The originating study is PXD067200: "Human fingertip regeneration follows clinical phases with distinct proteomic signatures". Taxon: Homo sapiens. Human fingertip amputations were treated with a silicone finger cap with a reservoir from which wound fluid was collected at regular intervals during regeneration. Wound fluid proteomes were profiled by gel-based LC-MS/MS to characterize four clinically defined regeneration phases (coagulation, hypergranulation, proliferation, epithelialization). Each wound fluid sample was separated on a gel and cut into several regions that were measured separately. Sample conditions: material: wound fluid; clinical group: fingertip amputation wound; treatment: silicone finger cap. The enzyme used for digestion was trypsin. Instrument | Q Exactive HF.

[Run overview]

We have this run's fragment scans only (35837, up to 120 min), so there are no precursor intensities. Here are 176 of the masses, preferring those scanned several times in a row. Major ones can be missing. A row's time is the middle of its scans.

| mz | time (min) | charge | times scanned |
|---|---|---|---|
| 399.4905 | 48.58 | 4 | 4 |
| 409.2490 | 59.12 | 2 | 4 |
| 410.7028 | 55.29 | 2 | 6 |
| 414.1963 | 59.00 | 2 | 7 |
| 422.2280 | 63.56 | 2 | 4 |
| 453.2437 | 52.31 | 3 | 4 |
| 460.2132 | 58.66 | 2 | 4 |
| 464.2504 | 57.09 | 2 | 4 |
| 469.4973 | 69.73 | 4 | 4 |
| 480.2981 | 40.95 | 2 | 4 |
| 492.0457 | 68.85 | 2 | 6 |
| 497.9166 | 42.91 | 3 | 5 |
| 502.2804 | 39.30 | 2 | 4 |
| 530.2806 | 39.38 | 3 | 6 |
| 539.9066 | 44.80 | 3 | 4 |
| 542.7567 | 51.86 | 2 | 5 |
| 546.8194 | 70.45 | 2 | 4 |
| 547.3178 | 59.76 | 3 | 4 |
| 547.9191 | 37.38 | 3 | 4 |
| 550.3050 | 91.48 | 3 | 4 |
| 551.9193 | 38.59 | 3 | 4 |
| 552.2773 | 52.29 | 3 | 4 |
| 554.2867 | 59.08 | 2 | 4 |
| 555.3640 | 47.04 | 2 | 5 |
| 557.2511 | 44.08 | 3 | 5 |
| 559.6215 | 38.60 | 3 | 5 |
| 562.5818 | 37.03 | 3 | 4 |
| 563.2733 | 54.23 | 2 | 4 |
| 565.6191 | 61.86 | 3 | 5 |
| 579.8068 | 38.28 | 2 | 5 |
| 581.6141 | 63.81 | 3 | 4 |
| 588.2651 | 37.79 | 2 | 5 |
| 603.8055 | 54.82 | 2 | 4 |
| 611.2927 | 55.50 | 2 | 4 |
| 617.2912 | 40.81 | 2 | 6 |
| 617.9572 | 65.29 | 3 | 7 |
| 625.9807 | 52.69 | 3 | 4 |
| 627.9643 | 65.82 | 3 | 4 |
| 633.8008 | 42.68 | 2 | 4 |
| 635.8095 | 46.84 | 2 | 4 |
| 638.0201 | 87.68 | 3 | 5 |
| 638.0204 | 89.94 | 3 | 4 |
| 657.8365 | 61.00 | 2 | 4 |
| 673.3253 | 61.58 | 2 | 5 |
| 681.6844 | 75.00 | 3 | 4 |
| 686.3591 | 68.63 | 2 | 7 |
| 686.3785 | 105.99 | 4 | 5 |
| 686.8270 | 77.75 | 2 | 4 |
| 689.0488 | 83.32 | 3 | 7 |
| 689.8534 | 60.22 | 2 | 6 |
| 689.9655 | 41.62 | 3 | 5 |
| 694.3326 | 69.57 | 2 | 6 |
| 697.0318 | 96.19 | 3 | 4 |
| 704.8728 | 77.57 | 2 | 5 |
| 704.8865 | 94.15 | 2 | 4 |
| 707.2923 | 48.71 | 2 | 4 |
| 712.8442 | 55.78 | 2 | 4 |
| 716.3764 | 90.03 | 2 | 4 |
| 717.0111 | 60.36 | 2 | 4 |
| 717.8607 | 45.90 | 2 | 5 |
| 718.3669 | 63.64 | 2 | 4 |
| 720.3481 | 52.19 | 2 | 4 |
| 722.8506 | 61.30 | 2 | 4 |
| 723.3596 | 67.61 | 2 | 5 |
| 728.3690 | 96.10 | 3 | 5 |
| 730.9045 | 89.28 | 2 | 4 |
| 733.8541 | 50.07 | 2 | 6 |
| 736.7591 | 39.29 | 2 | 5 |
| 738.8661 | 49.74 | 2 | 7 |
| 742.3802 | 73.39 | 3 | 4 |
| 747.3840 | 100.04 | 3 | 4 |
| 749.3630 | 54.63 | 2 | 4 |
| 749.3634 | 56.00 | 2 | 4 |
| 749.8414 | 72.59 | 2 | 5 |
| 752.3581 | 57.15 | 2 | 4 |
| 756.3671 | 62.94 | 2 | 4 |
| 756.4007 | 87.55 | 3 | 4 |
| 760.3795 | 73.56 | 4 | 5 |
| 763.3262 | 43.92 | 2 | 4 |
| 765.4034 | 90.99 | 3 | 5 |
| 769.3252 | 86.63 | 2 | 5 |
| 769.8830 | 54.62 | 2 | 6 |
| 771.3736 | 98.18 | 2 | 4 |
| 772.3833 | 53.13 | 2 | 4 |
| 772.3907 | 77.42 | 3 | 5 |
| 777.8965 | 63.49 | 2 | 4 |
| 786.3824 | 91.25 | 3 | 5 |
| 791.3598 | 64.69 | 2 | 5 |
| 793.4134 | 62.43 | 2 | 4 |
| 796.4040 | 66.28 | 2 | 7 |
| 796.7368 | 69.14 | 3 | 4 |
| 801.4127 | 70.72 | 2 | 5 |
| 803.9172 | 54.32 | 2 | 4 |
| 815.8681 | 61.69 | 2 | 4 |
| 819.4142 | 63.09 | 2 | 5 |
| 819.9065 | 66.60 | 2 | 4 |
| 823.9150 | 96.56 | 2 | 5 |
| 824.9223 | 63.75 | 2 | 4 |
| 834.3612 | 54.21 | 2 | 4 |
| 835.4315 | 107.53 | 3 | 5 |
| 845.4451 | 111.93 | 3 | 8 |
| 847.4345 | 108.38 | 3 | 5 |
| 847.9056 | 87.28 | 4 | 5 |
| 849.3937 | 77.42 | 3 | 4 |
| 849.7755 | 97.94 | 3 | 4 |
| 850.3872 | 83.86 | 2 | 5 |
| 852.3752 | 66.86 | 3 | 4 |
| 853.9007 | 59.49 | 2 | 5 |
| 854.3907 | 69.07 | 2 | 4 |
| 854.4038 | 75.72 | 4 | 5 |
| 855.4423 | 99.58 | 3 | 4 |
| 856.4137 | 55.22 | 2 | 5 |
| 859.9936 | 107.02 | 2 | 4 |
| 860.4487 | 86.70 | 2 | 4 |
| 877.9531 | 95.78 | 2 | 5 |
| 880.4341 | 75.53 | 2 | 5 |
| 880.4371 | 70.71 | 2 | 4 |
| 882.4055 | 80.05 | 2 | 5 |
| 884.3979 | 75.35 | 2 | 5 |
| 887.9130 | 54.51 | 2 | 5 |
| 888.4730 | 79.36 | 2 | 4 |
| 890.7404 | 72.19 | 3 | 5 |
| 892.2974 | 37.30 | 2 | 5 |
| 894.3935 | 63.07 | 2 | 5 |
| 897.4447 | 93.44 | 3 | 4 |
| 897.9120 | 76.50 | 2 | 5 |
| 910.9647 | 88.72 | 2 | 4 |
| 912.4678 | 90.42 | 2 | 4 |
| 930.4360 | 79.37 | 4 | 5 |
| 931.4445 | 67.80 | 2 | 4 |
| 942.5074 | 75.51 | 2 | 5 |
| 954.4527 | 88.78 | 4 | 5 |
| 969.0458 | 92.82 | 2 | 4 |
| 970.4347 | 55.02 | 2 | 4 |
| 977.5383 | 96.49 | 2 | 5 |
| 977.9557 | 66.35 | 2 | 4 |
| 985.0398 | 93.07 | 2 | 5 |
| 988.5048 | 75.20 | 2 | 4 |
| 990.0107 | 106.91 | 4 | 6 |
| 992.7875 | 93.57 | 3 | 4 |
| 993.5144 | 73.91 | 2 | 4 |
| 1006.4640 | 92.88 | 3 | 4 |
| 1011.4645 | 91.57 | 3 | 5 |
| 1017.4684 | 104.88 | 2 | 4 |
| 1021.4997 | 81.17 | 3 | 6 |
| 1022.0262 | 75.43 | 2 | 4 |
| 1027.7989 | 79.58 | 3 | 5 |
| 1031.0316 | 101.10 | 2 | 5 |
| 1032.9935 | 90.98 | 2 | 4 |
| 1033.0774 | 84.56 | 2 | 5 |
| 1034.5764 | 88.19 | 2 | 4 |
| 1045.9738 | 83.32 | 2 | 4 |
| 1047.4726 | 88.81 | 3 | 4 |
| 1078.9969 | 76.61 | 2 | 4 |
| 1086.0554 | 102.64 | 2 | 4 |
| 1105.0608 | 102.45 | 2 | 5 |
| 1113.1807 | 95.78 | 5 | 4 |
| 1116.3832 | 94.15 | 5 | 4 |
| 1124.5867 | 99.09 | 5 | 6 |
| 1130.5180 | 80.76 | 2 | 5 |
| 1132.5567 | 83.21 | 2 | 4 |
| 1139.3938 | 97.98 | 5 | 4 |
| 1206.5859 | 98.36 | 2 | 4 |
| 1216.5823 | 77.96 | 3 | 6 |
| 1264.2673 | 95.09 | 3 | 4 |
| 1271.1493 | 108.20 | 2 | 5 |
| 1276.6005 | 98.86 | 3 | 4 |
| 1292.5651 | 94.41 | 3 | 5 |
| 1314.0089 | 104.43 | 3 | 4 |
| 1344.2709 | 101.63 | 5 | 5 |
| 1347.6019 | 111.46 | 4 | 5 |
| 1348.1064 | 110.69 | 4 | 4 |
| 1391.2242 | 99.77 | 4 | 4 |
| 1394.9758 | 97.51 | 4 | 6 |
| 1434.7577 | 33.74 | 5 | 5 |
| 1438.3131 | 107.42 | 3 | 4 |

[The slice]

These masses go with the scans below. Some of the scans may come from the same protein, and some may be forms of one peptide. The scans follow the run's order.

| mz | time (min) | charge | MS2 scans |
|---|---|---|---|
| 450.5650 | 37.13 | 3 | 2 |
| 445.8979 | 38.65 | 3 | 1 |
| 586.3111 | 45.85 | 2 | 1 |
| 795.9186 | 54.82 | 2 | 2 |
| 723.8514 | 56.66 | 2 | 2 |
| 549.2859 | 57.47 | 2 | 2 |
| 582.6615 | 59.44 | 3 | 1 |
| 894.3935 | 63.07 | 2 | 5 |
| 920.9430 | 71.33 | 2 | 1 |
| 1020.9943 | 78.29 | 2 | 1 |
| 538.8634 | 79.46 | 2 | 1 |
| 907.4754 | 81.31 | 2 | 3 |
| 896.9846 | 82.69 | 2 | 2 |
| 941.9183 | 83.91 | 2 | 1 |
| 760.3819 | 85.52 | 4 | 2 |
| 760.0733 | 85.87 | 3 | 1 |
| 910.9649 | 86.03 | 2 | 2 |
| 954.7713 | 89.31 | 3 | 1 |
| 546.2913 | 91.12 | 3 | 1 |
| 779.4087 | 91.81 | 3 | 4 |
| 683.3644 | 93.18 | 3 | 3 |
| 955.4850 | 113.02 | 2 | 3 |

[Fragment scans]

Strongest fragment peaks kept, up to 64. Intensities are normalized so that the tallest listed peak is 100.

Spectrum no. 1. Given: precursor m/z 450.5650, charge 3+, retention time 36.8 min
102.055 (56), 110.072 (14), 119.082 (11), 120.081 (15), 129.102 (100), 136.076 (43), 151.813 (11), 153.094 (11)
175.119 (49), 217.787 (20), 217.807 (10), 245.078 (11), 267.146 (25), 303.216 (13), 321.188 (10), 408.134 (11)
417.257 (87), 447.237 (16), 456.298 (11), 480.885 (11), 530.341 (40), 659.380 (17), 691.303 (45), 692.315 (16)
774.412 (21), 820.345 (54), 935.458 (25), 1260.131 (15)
Fragment matches: 175.119 y1+ +R | 303.216 y2+ +K | 417.257 y3+ +N | 530.341 y4+ +I | 659.380 y5+ +E | 774.412 y6+ +D | 447.237 b3+ +[Formyl]-VRY | 691.303 b5+ +ED | 820.345 b6+ +E | 321.188 y5-H2O++ | 267.146 b2-NH3+ | 245.078 ED internal | 102.055 Imm-E | 136.076 Imm-Y
Proposed peptide: [Formyl]-VRYEDEINKR (90%)
From: Keratin, type II cytoskeletal 75 (KRT75, O95678) (or a close relative)

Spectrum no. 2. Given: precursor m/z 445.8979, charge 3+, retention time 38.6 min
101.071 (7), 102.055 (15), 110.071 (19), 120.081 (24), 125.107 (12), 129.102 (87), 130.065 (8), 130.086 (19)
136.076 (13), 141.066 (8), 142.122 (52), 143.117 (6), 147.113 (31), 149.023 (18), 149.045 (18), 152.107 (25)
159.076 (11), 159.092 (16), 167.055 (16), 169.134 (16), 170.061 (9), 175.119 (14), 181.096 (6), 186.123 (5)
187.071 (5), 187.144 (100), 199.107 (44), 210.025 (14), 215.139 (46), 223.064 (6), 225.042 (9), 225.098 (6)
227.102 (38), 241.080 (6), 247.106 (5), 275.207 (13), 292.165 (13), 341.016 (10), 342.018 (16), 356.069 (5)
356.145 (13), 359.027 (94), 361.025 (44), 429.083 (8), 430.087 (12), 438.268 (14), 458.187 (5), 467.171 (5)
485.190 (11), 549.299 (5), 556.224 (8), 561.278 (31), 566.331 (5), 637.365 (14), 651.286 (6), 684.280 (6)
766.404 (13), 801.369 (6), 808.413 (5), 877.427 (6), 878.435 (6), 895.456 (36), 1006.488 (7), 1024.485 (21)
Fragment matches: 147.113 y1+ +K | 275.207 y2+ +K | 438.268 y3+ +Y | 566.331 y4+ +Q | 637.365 y5+ +A | 766.404 y6+ +E | 895.456 y7+ +E | 1024.485 y8+ +E | 561.278 y9++ +P | 215.139 b2+ +LT | 129.102 y1-H2O+ | 130.086 y1-NH3+ | 549.299 y4-NH3+ | 877.427 y7-H2O+ | 878.435 y7-NH3+ | 1006.488 y8-H2O+ | 187.144 a2+ | 356.145 PEE internal | 458.187 EEAQ internal | 485.190 PEEE internal | 556.224 PEEEA internal | 684.280 PEEEAQ internal | 101.071 Imm-Q | 102.055 Imm-E | 136.076 Imm-Y
Proposed peptide: LTPEEEAQYKK (99%)
From: Calmodulin-like protein 5 (CALML5, Q9NZT1)

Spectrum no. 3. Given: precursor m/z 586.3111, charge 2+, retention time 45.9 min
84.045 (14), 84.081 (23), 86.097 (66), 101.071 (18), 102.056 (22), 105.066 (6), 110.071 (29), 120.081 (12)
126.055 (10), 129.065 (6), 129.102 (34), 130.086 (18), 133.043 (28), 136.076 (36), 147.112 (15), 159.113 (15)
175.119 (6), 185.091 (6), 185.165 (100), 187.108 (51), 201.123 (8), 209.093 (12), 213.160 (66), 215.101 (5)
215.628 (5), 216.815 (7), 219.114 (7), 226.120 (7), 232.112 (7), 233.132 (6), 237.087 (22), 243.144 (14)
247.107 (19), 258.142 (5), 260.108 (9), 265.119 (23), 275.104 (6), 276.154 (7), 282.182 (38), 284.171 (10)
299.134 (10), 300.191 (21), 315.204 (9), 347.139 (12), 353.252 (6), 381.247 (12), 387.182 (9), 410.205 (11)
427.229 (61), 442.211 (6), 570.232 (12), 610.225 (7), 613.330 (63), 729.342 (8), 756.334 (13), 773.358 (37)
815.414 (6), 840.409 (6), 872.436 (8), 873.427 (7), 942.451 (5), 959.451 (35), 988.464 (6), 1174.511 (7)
Fragment matches: 187.108 y2+ +PA | 315.204 y3+ +K | 613.330 y6+ +PSN | 773.358 y7+ +C[Carbamidomethyl] | 387.182 y7++ | 872.436 y8+ +V | 959.451 y9+ +S | 213.160 b2+ +VL | 300.191 b3+ +S | 756.334 y7-NH3+ | 942.451 y9-NH3+ | 282.182 b3-H2O+ | 381.247 b4-H2O+ | 185.165 a2+ | 185.091 PS internal | 201.123 LS internal | 232.112 VC[Carbamidomethyl]-CO internal | 243.144 NK internal | 260.108 VC[Carbamidomethyl] internal | 299.134 PSN internal | 347.139 SVC[Carbamidomethyl] internal | 427.229 PSNK internal | 84.081 Imm-K-NH3 | 86.097 Imm-L/I | 133.043 Imm-C(cam)
Proposed peptide: VLSVC[Carbamidomethyl]PSNKPA (99%)
From: Junction plakoglobin (JUP, P14923)

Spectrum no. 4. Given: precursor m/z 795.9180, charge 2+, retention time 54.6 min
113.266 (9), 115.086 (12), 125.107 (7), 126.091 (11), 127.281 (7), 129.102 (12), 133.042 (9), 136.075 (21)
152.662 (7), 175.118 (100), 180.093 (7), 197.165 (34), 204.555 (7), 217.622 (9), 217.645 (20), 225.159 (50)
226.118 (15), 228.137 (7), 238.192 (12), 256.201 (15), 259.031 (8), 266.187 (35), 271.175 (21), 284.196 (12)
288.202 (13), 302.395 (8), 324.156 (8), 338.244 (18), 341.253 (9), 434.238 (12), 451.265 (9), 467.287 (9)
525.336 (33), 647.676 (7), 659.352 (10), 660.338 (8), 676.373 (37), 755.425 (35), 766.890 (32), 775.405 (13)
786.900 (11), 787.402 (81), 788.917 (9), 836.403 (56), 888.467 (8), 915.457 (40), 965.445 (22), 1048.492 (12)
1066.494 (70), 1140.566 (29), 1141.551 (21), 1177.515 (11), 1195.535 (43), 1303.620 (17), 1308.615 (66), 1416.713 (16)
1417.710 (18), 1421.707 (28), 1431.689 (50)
Fragment matches: nothing assigned
Proposed peptide: not identified

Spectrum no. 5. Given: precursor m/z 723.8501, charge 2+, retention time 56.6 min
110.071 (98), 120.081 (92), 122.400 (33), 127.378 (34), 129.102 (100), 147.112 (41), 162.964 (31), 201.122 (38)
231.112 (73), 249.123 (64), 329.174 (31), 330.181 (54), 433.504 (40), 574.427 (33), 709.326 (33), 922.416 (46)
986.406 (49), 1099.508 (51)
Fragment matches: 147.112 y1+ +K | 709.326 y6+ | 986.406 y8+ +YN | 1099.508 y9+ +I | 249.123 b2+ +FT | 129.102 y1-H2O+ | 231.112 b2-H2O+ | 330.181 b3-H2O+ | 201.122 TV internal | 120.081 Imm-F
Proposed peptide: FTVIYNEQM[Oxidation]ASK (90%)
From: Thiol S-methyltransferase TMT1A (TMT1A, Q9H8H3)

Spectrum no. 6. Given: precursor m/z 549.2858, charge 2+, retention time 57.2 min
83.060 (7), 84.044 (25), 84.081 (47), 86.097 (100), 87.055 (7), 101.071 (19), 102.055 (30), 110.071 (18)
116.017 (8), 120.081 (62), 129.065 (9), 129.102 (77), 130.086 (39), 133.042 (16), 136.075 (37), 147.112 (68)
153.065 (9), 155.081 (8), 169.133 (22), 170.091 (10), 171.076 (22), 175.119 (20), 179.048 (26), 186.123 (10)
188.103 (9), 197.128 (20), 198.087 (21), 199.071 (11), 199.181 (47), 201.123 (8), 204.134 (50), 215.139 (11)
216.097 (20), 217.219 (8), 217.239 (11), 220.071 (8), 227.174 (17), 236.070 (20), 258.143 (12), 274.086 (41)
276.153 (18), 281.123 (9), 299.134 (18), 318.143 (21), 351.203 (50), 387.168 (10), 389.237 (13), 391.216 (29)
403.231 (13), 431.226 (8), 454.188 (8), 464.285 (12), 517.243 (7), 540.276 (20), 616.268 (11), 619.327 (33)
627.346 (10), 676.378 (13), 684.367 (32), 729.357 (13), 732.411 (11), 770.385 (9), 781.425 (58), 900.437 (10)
Fragment matches: 147.112 y1+ +K | 204.134 y2+ +G | 351.203 y3+ +F | 464.285 y4+ +I | 627.346 y5+ +Y | 684.367 y6+ +G | 781.425 y7+ +P | 391.216 y7++ | 216.097 b2+ +QS | 129.102 y1-H2O+ | 130.086 y1-NH3+ | 186.123 y2-H2O+ | 198.087 b2-H2O+ | 199.071 b2-NH3+ | 299.134 b3-H2O+ | 454.188 b5-NH3+ | 616.268 b6-H2O+ | 729.357 b7-H2O+ | 101.071 a1+ | 188.103 a2+ | 540.276 prec-H2O++ | 155.081 PG internal | 318.143 PGY internal | 431.226 PGYI internal | 84.044 Imm-Q-NH3 | 84.081 Imm-K-NH3 | 86.097 Imm-L/I | 120.081 Imm-F | 136.075 Imm-Y
Proposed peptide: QSTPGYIFGK (99%)
From: Arachidonate 5-lipoxygenase-activating protein (ALOX5AP, P20292)

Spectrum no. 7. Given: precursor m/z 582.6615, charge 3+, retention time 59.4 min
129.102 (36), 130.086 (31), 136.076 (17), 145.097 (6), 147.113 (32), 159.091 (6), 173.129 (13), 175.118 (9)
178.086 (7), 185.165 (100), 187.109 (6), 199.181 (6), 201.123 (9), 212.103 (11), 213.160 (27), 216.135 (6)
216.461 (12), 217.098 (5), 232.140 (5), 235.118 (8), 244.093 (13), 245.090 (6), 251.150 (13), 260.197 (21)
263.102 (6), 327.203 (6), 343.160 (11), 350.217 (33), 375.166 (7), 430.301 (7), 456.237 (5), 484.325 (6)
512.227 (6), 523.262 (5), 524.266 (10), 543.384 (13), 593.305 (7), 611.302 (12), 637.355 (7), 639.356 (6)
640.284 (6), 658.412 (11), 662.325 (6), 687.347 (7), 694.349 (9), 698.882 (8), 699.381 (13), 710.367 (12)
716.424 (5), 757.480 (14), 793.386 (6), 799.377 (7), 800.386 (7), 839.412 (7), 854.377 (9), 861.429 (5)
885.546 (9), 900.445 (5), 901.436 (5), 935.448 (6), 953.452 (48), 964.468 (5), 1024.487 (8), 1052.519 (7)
Fragment matches: 147.113 y1+ +K | 260.197 y2+ +I | 430.301 y4+ +GL | 543.384 y5+ +I | 658.412 y6+ +D | 757.480 y7+ +V | 885.546 y8+ +Q | 698.882 y12++ | 213.160 b2+ +VL | 350.217 b3+ +H | 861.429 b7+ | 687.347 b12++ | 129.102 y1-H2O+ | 130.086 y1-NH3+ | 185.165 a2+ | 212.103 PN internal | 235.118 HP internal | 251.150 LH internal | 343.160 QVD internal | 375.166 PNY internal | 512.227 HPNY internal | 640.284 PNYHQ internal | 136.076 Imm-Y | 699.381 y12++ isotope
Proposed peptide: VLHPNYHQVDIGLIK (99%)
From: Haptoglobin-related protein (HPR, P00739)

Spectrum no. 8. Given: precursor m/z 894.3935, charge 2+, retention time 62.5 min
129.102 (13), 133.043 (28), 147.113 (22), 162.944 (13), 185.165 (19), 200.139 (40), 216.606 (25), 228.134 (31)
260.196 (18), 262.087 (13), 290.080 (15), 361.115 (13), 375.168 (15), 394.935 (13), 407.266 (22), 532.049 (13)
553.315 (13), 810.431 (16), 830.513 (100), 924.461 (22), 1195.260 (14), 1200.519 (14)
Fragment matches: 147.113 y1+ +K | 260.196 y2+ +L | 924.461 y7+ | 228.134 b2+ +NL | 129.102 y1-H2O+ | 200.139 a2+ | 361.115 C[Carbamidomethyl]EA internal | 133.043 Imm-C(cam)
Proposed peptide: NLC[Carbamidomethyl]EAM[Oxidation]ENFM[Oxidation]QQLK (90%)
From: C4b-binding protein beta chain (C4BPB, P20851)

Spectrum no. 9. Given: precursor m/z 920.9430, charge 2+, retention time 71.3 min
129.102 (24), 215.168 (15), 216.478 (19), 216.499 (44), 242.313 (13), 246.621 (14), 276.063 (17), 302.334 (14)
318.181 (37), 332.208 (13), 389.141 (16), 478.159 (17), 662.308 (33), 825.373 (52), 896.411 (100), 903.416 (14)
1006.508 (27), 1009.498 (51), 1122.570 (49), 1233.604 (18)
Fragment matches: 662.308 y6+ | 825.373 y7+ +Y | 896.411 y8+ +A | 1009.498 y9+ +L | 1122.570 y10+ +L | 478.159 b4+ | 129.102 y1-H2O+ | 1233.604 y11-NH3+ | 276.063 DC[Carbamidomethyl] internal
Proposed peptide: TTDC[Carbamidomethyl]LQLLAYGNQESK (80%); TTDC[Carbamidomethyl]LQILAYGNQESK (5%)
From: Junction plakoglobin (JUP, P14923) (or a close relative)

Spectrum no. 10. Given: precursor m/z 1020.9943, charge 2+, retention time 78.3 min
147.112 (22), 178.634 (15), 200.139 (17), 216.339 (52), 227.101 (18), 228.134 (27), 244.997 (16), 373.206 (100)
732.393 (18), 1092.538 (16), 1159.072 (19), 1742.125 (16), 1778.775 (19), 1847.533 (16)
Fragment matches: 147.112 y1+ +K | 373.206 y3+ +PE | 732.393 y6+ +PYV | 1092.538 y9+ +SC[Carbamidomethyl]L | 228.134 b2+ +QV | 200.139 a2+ | 227.101 PE internal
Proposed peptide: QVIEM[Oxidation]FNASC[Carbamidomethyl]LPYVPEK (90%)
From: Histidine ammonia-lyase (HAL, P42357)

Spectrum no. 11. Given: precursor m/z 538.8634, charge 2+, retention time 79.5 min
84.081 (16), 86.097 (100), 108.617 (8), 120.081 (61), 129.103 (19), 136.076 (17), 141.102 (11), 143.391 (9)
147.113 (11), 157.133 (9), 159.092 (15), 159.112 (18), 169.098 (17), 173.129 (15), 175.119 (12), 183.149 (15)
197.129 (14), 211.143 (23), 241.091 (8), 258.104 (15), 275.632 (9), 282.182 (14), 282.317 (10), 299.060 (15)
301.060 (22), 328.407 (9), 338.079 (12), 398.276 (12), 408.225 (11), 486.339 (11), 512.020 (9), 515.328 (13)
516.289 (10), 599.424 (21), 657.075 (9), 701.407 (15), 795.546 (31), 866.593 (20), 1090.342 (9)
Fragment matches: 175.119 y1+ +R | 486.339 y4+ +VVL | 599.424 y5+ +L | 795.546 y7+ +PV | 398.276 y7++ | 211.143 b2+ +LP | 282.182 b3+ +A | 183.149 a2+ | 86.097 Imm-L/I
Proposed peptide: LPAPVLVVLR (99%)
From: Rho GTPase-activating protein 4 (ARHGAP4, P98171)

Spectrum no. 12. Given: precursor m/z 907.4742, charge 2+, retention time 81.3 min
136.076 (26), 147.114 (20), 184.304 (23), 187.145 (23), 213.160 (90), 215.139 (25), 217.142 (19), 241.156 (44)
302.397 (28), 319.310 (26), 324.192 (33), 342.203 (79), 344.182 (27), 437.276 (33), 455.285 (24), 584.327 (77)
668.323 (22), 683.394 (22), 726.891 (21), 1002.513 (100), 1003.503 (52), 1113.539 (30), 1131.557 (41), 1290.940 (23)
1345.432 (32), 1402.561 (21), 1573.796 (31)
Fragment matches: 147.114 y1+ +K | 1002.513 y9+ | 1131.557 y10+ +E | 1573.796 y14+ | 241.156 b2+ +[Delta:H(2)C(2)]-TI | 342.203 b3+ +T | 455.285 b4+ +L | 584.327 b5+ +E | 683.394 b6+ +V | 1113.539 y10-H2O+ | 324.192 b3-H2O+ | 437.276 b4-H2O+ | 213.160 a2+ | 187.145 IT-CO internal | 215.139 IT internal | 344.182 TLE internal
Proposed peptide: [Delta:H(2)C(2)]-TITLEVEPSDTIENVK (40%); something unlisted (60%)
From: Ubiquitin-ribosomal protein eL40 fusion protein (UBA52, P62987) (or a close relative), if the peptide is right

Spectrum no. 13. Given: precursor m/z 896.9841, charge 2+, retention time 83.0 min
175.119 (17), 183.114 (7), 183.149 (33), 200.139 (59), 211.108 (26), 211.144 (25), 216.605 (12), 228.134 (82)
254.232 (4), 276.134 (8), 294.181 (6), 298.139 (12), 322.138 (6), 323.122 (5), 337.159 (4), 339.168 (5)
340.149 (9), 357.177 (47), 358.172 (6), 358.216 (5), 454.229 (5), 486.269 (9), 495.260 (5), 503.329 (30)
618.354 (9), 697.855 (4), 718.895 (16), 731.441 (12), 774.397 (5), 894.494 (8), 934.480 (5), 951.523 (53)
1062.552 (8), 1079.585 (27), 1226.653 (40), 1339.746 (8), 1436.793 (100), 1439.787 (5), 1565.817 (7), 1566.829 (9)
Fragment matches: 175.119 y1+ +R | 503.329 y4+ +SLK | 618.354 y5+ +D | 731.441 y6+ +I | 894.494 y7+ +Y | 951.523 y8+ +G | 1079.585 y9+ +Q | 1226.653 y10+ +F | 1339.746 y11+ +I | 1436.793 y12+ +P | 718.895 y12++ | 1565.817 y13+ +E | 228.134 b2+ +NL | 357.177 b3+ +E | 454.229 b4+ +P | 1062.552 y9-NH3+ | 211.108 b2-NH3+ | 339.168 b3-H2O+ | 340.149 b3-NH3+ | 200.139 a2+ | 183.149 PI-CO internal | 211.144 PI internal | 276.134 FQ internal | 486.269 PIFQ internal | 1566.829 y13+ isotope
Proposed peptide: NLEPIFQGYIDSLKR (99%)
From: Keratin, type II cytoskeletal 2 epidermal (KRT2, P35908) (or a close relative)

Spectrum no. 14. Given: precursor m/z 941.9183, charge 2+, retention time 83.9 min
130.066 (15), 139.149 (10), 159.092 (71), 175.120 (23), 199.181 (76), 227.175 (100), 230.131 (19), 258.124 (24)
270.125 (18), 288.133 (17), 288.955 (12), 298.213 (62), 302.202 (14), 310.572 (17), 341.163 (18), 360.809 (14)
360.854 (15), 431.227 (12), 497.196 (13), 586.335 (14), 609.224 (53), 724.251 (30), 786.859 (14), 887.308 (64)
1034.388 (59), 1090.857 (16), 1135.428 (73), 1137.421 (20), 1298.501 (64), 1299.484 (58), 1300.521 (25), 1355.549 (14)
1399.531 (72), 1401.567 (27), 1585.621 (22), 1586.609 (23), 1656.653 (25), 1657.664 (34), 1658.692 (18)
Fragment matches: 175.120 y1+ +R | 609.224 y4+ +NC[Carbamidomethyl]C[Carbamidomethyl] | 724.251 y5+ +D | 887.308 y6+ +Y | 1034.388 y7+ +F | 1135.428 y8+ +T | 1298.501 y9+ +Y | 1399.531 y10+ +T | 1585.621 y11+ +W | 1656.653 y12+ +A | 227.175 b2+ +IL | 298.213 b3+ +A | 199.181 a2+ | 230.131 AW-CO internal | 258.124 AW internal | 270.125 WT-H2O internal | 288.133 WT internal | 159.092 Imm-W | 1657.664 y12+ isotope
Proposed peptide: ILAWTYTFYDNC[Carbamidomethyl]C[Carbamidomethyl]R (99%)
From: Cytochrome P450 4F3 (CYP4F3, Q08477)

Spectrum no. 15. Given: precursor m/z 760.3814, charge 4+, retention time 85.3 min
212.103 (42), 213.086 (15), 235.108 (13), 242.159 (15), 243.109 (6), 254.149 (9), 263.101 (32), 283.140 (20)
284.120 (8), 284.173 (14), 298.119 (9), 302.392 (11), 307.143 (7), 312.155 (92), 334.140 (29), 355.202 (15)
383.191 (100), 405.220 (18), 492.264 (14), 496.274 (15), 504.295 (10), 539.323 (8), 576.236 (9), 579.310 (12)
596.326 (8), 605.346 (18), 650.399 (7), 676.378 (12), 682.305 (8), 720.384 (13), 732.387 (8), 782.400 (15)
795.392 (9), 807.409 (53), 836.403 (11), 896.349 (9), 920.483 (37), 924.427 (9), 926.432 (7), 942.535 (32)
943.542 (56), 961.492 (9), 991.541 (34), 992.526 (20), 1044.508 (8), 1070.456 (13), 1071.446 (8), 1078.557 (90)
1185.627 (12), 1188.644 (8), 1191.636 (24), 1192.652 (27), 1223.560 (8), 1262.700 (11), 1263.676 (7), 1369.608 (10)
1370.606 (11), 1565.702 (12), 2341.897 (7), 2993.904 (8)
Fragment matches: 284.173 y2+ +HK | 355.202 y3+ +A | 492.264 y4+ +H | 605.346 y5+ +L | 720.384 y6+ +D | 807.409 y7+ +S | 920.483 y8+ +L | 991.541 y9+ +A | 1078.557 y10+ +S | 1191.636 y11+ +L | 596.326 y11++ | 1262.700 y12+ +A | 312.155 b3+ +[Delta:H(2)C(2)]-VAD | 383.191 b4+ +A | 496.274 b5+ +L | 782.400 b8+ +TNA | 1188.644 b12+ | 1565.702 b15+ +DDM[Oxidation] | 924.427 b18++ +PNA | 579.310 b6-H2O+ | 212.103 PN internal | 283.140 PNA internal
Proposed peptide: [Delta:H(2)C(2)]-VADALTNAVAHVDDM[Oxidation]PNALSALSDLHAHK (80%); something unlisted (20%)
From: Hemoglobin subunit alpha (HBA1, P69905) (or a close relative), if the peptide is right

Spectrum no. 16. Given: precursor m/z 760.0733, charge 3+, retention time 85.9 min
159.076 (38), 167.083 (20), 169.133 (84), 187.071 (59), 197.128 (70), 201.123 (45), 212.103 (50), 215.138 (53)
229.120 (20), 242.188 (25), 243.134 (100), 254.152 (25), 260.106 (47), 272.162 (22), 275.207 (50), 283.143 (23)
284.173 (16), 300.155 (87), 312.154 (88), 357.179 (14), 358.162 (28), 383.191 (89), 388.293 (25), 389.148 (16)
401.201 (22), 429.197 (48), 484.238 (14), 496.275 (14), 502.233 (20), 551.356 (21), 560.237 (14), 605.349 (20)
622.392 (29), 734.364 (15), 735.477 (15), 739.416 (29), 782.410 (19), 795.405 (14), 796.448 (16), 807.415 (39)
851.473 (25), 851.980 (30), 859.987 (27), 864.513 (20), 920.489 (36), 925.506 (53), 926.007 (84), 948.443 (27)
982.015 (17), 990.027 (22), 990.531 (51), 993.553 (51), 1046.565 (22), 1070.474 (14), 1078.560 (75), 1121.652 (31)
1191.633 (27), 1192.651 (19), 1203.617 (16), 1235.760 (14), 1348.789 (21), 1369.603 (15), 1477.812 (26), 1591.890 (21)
Fragment matches: 275.207 y2+ +KK | 388.293 y3+ +L | 551.356 y4+ +Y | 622.392 y5+ +A | 735.477 y6+ +L | 864.513 y7+ +E | 993.553 y8+ +E | 1121.652 y9+ +K | 1348.789 y11+ +NL | 1477.812 y12+ +E | 739.416 y12++ | 859.987 y14++ +QI | 925.506 y15++ +M | 990.027 y16++ +E | 1046.565 y17++ +L | 187.071 b2+ +AD | 300.155 b3+ +L | 429.197 b4+ +E | 560.237 b5+ +M | 851.473 y14-NH3++ | 159.076 a2+ | 272.162 a3+ | 401.201 a4+ | 357.179 IEN internal | 358.162 DLE internal | 389.148 EMQ internal | 502.233 LEMQ internal | 851.980 y14-NH3++ isotope | 926.007 y15++ isotope | 990.531 y16++ isotope
Proposed peptide: ADLEMQIENLKEELAYLKK (99%)
From: Keratin, type I cytoskeletal 17 (KRT17, Q04695) (or a close relative)

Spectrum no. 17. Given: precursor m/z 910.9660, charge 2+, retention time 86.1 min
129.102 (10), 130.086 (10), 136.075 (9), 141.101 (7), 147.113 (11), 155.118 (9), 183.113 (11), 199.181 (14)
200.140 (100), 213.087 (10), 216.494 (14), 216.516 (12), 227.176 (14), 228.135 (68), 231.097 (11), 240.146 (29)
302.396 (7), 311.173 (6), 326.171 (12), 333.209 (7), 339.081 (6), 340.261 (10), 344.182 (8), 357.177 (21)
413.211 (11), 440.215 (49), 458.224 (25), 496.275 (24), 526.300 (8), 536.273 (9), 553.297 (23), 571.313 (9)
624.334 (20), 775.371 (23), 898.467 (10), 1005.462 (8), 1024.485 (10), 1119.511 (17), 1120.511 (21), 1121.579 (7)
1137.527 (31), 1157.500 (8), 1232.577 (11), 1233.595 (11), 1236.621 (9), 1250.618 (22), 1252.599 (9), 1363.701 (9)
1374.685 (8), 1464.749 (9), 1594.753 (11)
Fragment matches: 147.113 y1+ +K | 1250.618 y11+ | 1363.701 y12+ +L | 1464.749 y13+ +T | 228.135 b2+ +VQ | 357.177 b3+ +E | 458.224 b4+ +T | 571.313 b5+ +L | 129.102 y1-H2O+ | 130.086 y1-NH3+ | 1233.595 y11-NH3+ | 440.215 b4-H2O+ | 553.297 b5-H2O+ | 200.140 a2+ | 213.087 ET-H2O internal | 231.097 ET internal | 326.171 ETL-H2O internal | 344.182 ETL internal | 136.075 Imm-Y
Proposed peptide: VQETLPVTYK[Carboxymethyl]PTSDGK (35%); something unlisted (65%)
From: Matrix-remodeling-associated protein 5 (MXRA5, Q9NR99), if the peptide is right

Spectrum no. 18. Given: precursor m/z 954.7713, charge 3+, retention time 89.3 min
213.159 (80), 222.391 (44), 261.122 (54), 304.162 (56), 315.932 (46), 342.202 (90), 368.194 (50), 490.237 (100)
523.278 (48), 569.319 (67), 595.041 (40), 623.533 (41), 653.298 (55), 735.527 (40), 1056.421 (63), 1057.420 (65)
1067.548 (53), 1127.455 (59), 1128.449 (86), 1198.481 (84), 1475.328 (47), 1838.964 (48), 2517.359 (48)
Fragment matches: 304.162 y2+ +ER | 490.237 y3+ +W | 653.298 y4+ +Y | 1056.421 y7+ +DC[Carbamidomethyl]Q | 1127.455 y8+ +A | 1198.481 y9+ +A | 213.159 b2+ +VI | 342.202 b3+ +E | 569.319 b5+ +IN | 261.122 PY internal | 1057.420 y7+ isotope
Proposed peptide: VIEINPYLLGTM[Oxidation]SGC[Carbamidomethyl]AADC[Carbamidomethyl]QYWER (90%)
From: Proteasome subunit beta type-8 (PSMB8, P28062)

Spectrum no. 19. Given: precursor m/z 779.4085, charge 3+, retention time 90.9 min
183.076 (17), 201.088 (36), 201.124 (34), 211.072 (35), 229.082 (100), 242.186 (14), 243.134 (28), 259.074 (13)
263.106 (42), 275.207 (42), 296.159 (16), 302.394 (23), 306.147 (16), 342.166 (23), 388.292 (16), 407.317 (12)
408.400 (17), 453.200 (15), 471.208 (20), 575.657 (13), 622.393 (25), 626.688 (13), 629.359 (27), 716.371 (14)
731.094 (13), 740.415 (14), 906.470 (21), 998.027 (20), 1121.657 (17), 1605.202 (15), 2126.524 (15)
Fragment matches: 275.207 y2+ +KK | 388.292 y3+ +L | 622.393 y5+ +AY | 1121.657 y9+ | 998.027 y16++ | 229.082 b2+ +[Acetyl]-AD | 342.166 b3+ +L | 471.208 b4+ +E | 211.072 b2-H2O+ | 453.200 b4-H2O+ | 201.088 a2+ | 242.186 LK internal | 243.134 LE internal
Proposed peptide: [Acetyl]-ADLEM[Oxidation]QIENLKEELAYLKK (40%); something unlisted (60%)
From: Keratin, type I cytoskeletal 17 (KRT17, Q04695) (or a close relative), if the peptide is right

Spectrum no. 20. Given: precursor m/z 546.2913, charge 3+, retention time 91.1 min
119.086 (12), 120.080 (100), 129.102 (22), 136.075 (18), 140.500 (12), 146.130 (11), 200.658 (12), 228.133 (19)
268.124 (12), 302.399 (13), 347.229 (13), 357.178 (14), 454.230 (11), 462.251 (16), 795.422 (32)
Against scan 13, the neutral mass is about 156.10 Da lighter. The peaks in common include that scan's b2+, b3+ and b4+. Moved by the same mass: scan 13's y4+ to 347.229 (y3+ here), y5+ to 462.251 (y4+ here), y8+ to 795.422 (y7+ here).
Fragment matches: 347.229 y3+ +SLK | 462.251 y4+ +D | 795.422 y7+ +GYI | 228.133 b2+ +NL | 357.178 b3+ +E | 454.230 b4+ +P | 129.102 y1-H2O+ | 120.080 Imm-F | 136.075 Imm-Y
Proposed peptide: NLEPIFQGYIDSLK (90%)
From: Keratin, type II cytoskeletal 2 epidermal (KRT2, P35908) (or a close relative)

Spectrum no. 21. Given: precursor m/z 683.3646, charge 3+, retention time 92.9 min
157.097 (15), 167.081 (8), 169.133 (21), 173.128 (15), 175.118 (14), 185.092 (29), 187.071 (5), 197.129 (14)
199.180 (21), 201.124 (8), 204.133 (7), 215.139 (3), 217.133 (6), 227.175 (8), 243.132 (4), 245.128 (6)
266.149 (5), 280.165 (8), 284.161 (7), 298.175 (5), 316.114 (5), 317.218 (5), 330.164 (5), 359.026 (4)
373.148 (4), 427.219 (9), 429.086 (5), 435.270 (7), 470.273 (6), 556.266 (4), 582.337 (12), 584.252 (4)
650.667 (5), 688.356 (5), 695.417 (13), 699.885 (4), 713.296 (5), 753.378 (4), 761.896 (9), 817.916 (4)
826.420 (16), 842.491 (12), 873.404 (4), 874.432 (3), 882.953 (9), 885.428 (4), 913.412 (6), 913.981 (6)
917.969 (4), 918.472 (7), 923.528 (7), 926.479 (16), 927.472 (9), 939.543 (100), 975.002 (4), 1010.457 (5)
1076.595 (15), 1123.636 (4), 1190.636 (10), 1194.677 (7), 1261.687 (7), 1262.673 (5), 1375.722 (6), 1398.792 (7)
Fragment matches: 175.118 y1+ +R | 435.270 y3+ +FI | 582.337 y4+ +F | 695.417 y5+ +L | 842.491 y6+ +F | 939.543 y7+ +P | 470.273 y7++ | 1076.595 y8+ +H | 1190.636 y9+ +N | 1261.687 y10+ +A | 1375.722 y11+ +N | 688.356 y11++ | 761.896 y12++ +F | 826.420 y13++ +E | 882.953 y14++ +I | 926.479 y15++ +S | 975.002 y16++ +P | 197.129 b2+ +VP | 284.161 b3+ +S | 753.378 y12-NH3++ | 817.916 y13-NH3++ | 917.969 y15-NH3++ | 266.149 b3-H2O+ | 169.133 a2+ | 157.097 PS-CO internal | 167.081 PS-H2O internal | 173.128 SI-CO internal | 185.092 PS internal | 201.124 SI internal | 215.139 IE-CO internal | 217.133 PF-CO internal | 243.132 IE internal | 245.128 PF internal | 280.165 PSI-H2O internal | 298.175 PSI internal | 330.164 SIE internal | 427.219 PSIE internal | 918.472 y15-NH3++ isotope
Proposed peptide: VPSIEFNANHPFLFFIR (99%)
From: Serpin B10 (SERPINB10, P48595)

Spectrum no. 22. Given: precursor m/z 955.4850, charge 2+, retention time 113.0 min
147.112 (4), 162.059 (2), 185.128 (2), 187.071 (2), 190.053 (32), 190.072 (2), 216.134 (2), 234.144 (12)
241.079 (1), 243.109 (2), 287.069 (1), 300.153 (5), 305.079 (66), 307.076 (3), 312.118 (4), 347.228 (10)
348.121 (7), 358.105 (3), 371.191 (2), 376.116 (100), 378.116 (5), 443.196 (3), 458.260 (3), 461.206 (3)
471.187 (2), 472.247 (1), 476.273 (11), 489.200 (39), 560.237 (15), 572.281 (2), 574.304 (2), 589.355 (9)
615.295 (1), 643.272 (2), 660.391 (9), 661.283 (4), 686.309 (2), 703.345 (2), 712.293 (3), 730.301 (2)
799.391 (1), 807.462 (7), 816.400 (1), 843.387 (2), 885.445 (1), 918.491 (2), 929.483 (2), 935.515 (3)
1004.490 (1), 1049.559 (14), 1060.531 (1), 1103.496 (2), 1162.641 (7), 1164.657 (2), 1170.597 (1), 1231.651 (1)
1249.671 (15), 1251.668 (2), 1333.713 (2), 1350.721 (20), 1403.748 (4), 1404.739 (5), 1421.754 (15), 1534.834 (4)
Fragment matches: 147.112 y1+ +K | 234.144 y2+ +S | 347.228 y3+ +L | 476.273 y4+ +E | 589.355 y5+ +L | 660.391 y6+ +A | 807.462 y7+ +F | 935.515 y8+ +Q | 1049.559 y9+ +N | 1162.641 y10+ +I | 1249.671 y11+ +S | 1350.721 y12+ +T | 1421.754 y13+ +A | 1534.834 y14+ +L | 376.116 b3+ +[Acetyl]-MDS | 489.200 b4+ +L | 560.237 b5+ +A | 661.283 b6+ +T | 1103.496 b10+ | 216.134 y2-H2O+ | 458.260 y4-H2O+ | 918.491 y8-NH3+ | 1403.748 y13-H2O+ | 1404.739 y13-NH3+ | 358.105 b3-H2O+ | 471.187 b4-H2O+ | 643.272 b6-H2O+ | 730.301 b7-H2O+ | 843.387 b8-H2O+ | 348.121 a3+ | 461.206 a4+ | 185.128 LA internal | 243.109 NQ internal
Proposed peptide: [Acetyl]-MDSLATSINQFALELSK (99%)
From: Serpin B10 (SERPINB10, P48595)

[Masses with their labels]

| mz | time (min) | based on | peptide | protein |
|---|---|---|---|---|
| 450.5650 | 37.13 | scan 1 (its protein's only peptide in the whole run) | [Formyl]-VRYEDEINKR | KRT75 (or a close relative) (rests on one peptide) |
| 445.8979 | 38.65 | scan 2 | LTPEEEAQYKK | CALML5 |
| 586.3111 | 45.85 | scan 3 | VLSVC[Carbamidomethyl]PSNKPA | JUP |
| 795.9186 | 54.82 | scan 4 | unlabelled | - |
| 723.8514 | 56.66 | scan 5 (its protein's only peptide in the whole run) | FTVIYNEQM[Oxidation]ASK | TMT1A (rests on one peptide) |
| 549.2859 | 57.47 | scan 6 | QSTPGYIFGK | ALOX5AP |
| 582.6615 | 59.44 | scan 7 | VLHPNYHQVDIGLIK | HPR |
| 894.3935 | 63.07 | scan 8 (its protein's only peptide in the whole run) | NLC[Carbamidomethyl]EAM[Oxidation]ENFM[Oxidation]QQLK | C4BPB (rests on one peptide) |
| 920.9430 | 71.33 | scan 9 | TTDC[Carbamidomethyl]LQLLAYGNQESK (I or L uncertain) | JUP (or a close relative) |
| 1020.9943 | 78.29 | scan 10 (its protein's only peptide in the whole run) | QVIEM[Oxidation]FNASC[Carbamidomethyl]LPYVPEK | HAL (rests on one peptide) |
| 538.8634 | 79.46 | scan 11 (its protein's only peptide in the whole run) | LPAPVLVVLR | ARHGAP4 (rests on one peptide) |
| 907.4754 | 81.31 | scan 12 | [Delta:H(2)C(2)]-TITLEVEPSDTIENVK (only a guess) | UBA52 (or a close relative), if the peptide is right |
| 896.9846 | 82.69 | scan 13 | NLEPIFQGYIDSLKR | KRT2 (or a close relative) |
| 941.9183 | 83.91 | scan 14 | ILAWTYTFYDNC[Carbamidomethyl]C[Carbamidomethyl]R | CYP4F3 |
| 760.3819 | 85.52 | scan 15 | [Delta:H(2)C(2)]-VADALTNAVAHVDDM[Oxidation]PNALSALSDLHAHK (uncertain) | HBA1 (or a close relative), if the peptide is right |
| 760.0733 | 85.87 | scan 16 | ADLEMQIENLKEELAYLKK | KRT17 (or a close relative) |
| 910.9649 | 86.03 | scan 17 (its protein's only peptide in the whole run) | VQETLPVTYK[Carboxymethyl]PTSDGK (only a guess) | MXRA5, if the peptide is right (rests on one peptide) |
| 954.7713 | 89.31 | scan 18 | VIEINPYLLGTM[Oxidation]SGC[Carbamidomethyl]AADC[Carbamidomethyl]QYWER | PSMB8 |
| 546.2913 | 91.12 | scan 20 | NLEPIFQGYIDSLK | KRT2 (or a close relative) |
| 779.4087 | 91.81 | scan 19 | [Acetyl]-ADLEM[Oxidation]QIENLKEELAYLKK (only a guess) | KRT17 (or a close relative), if the peptide is right |
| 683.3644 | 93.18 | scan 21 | VPSIEFNANHPFLFFIR | SERPINB10 |
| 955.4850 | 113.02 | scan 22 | [Acetyl]-MDSLATSINQFALELSK | SERPINB10 |

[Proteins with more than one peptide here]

- Scans 3 and 9: 2 peptides of Junction plakoglobin (JUP, P14923). These scans cover residues 288-303 and 337-347 of its 745 residues. 1 of the peptides could also come from a close relative.
- Scans 13 and 20: 2 peptides of Keratin, type II cytoskeletal 2 epidermal (KRT2, P35908). These scans cover residues 224-238 of its 639 residues.
- Scans 21 and 22: 2 peptides of Serpin B10 (SERPINB10, P48595). These scans cover residues 1-17 and 365-381 of its 397 residues.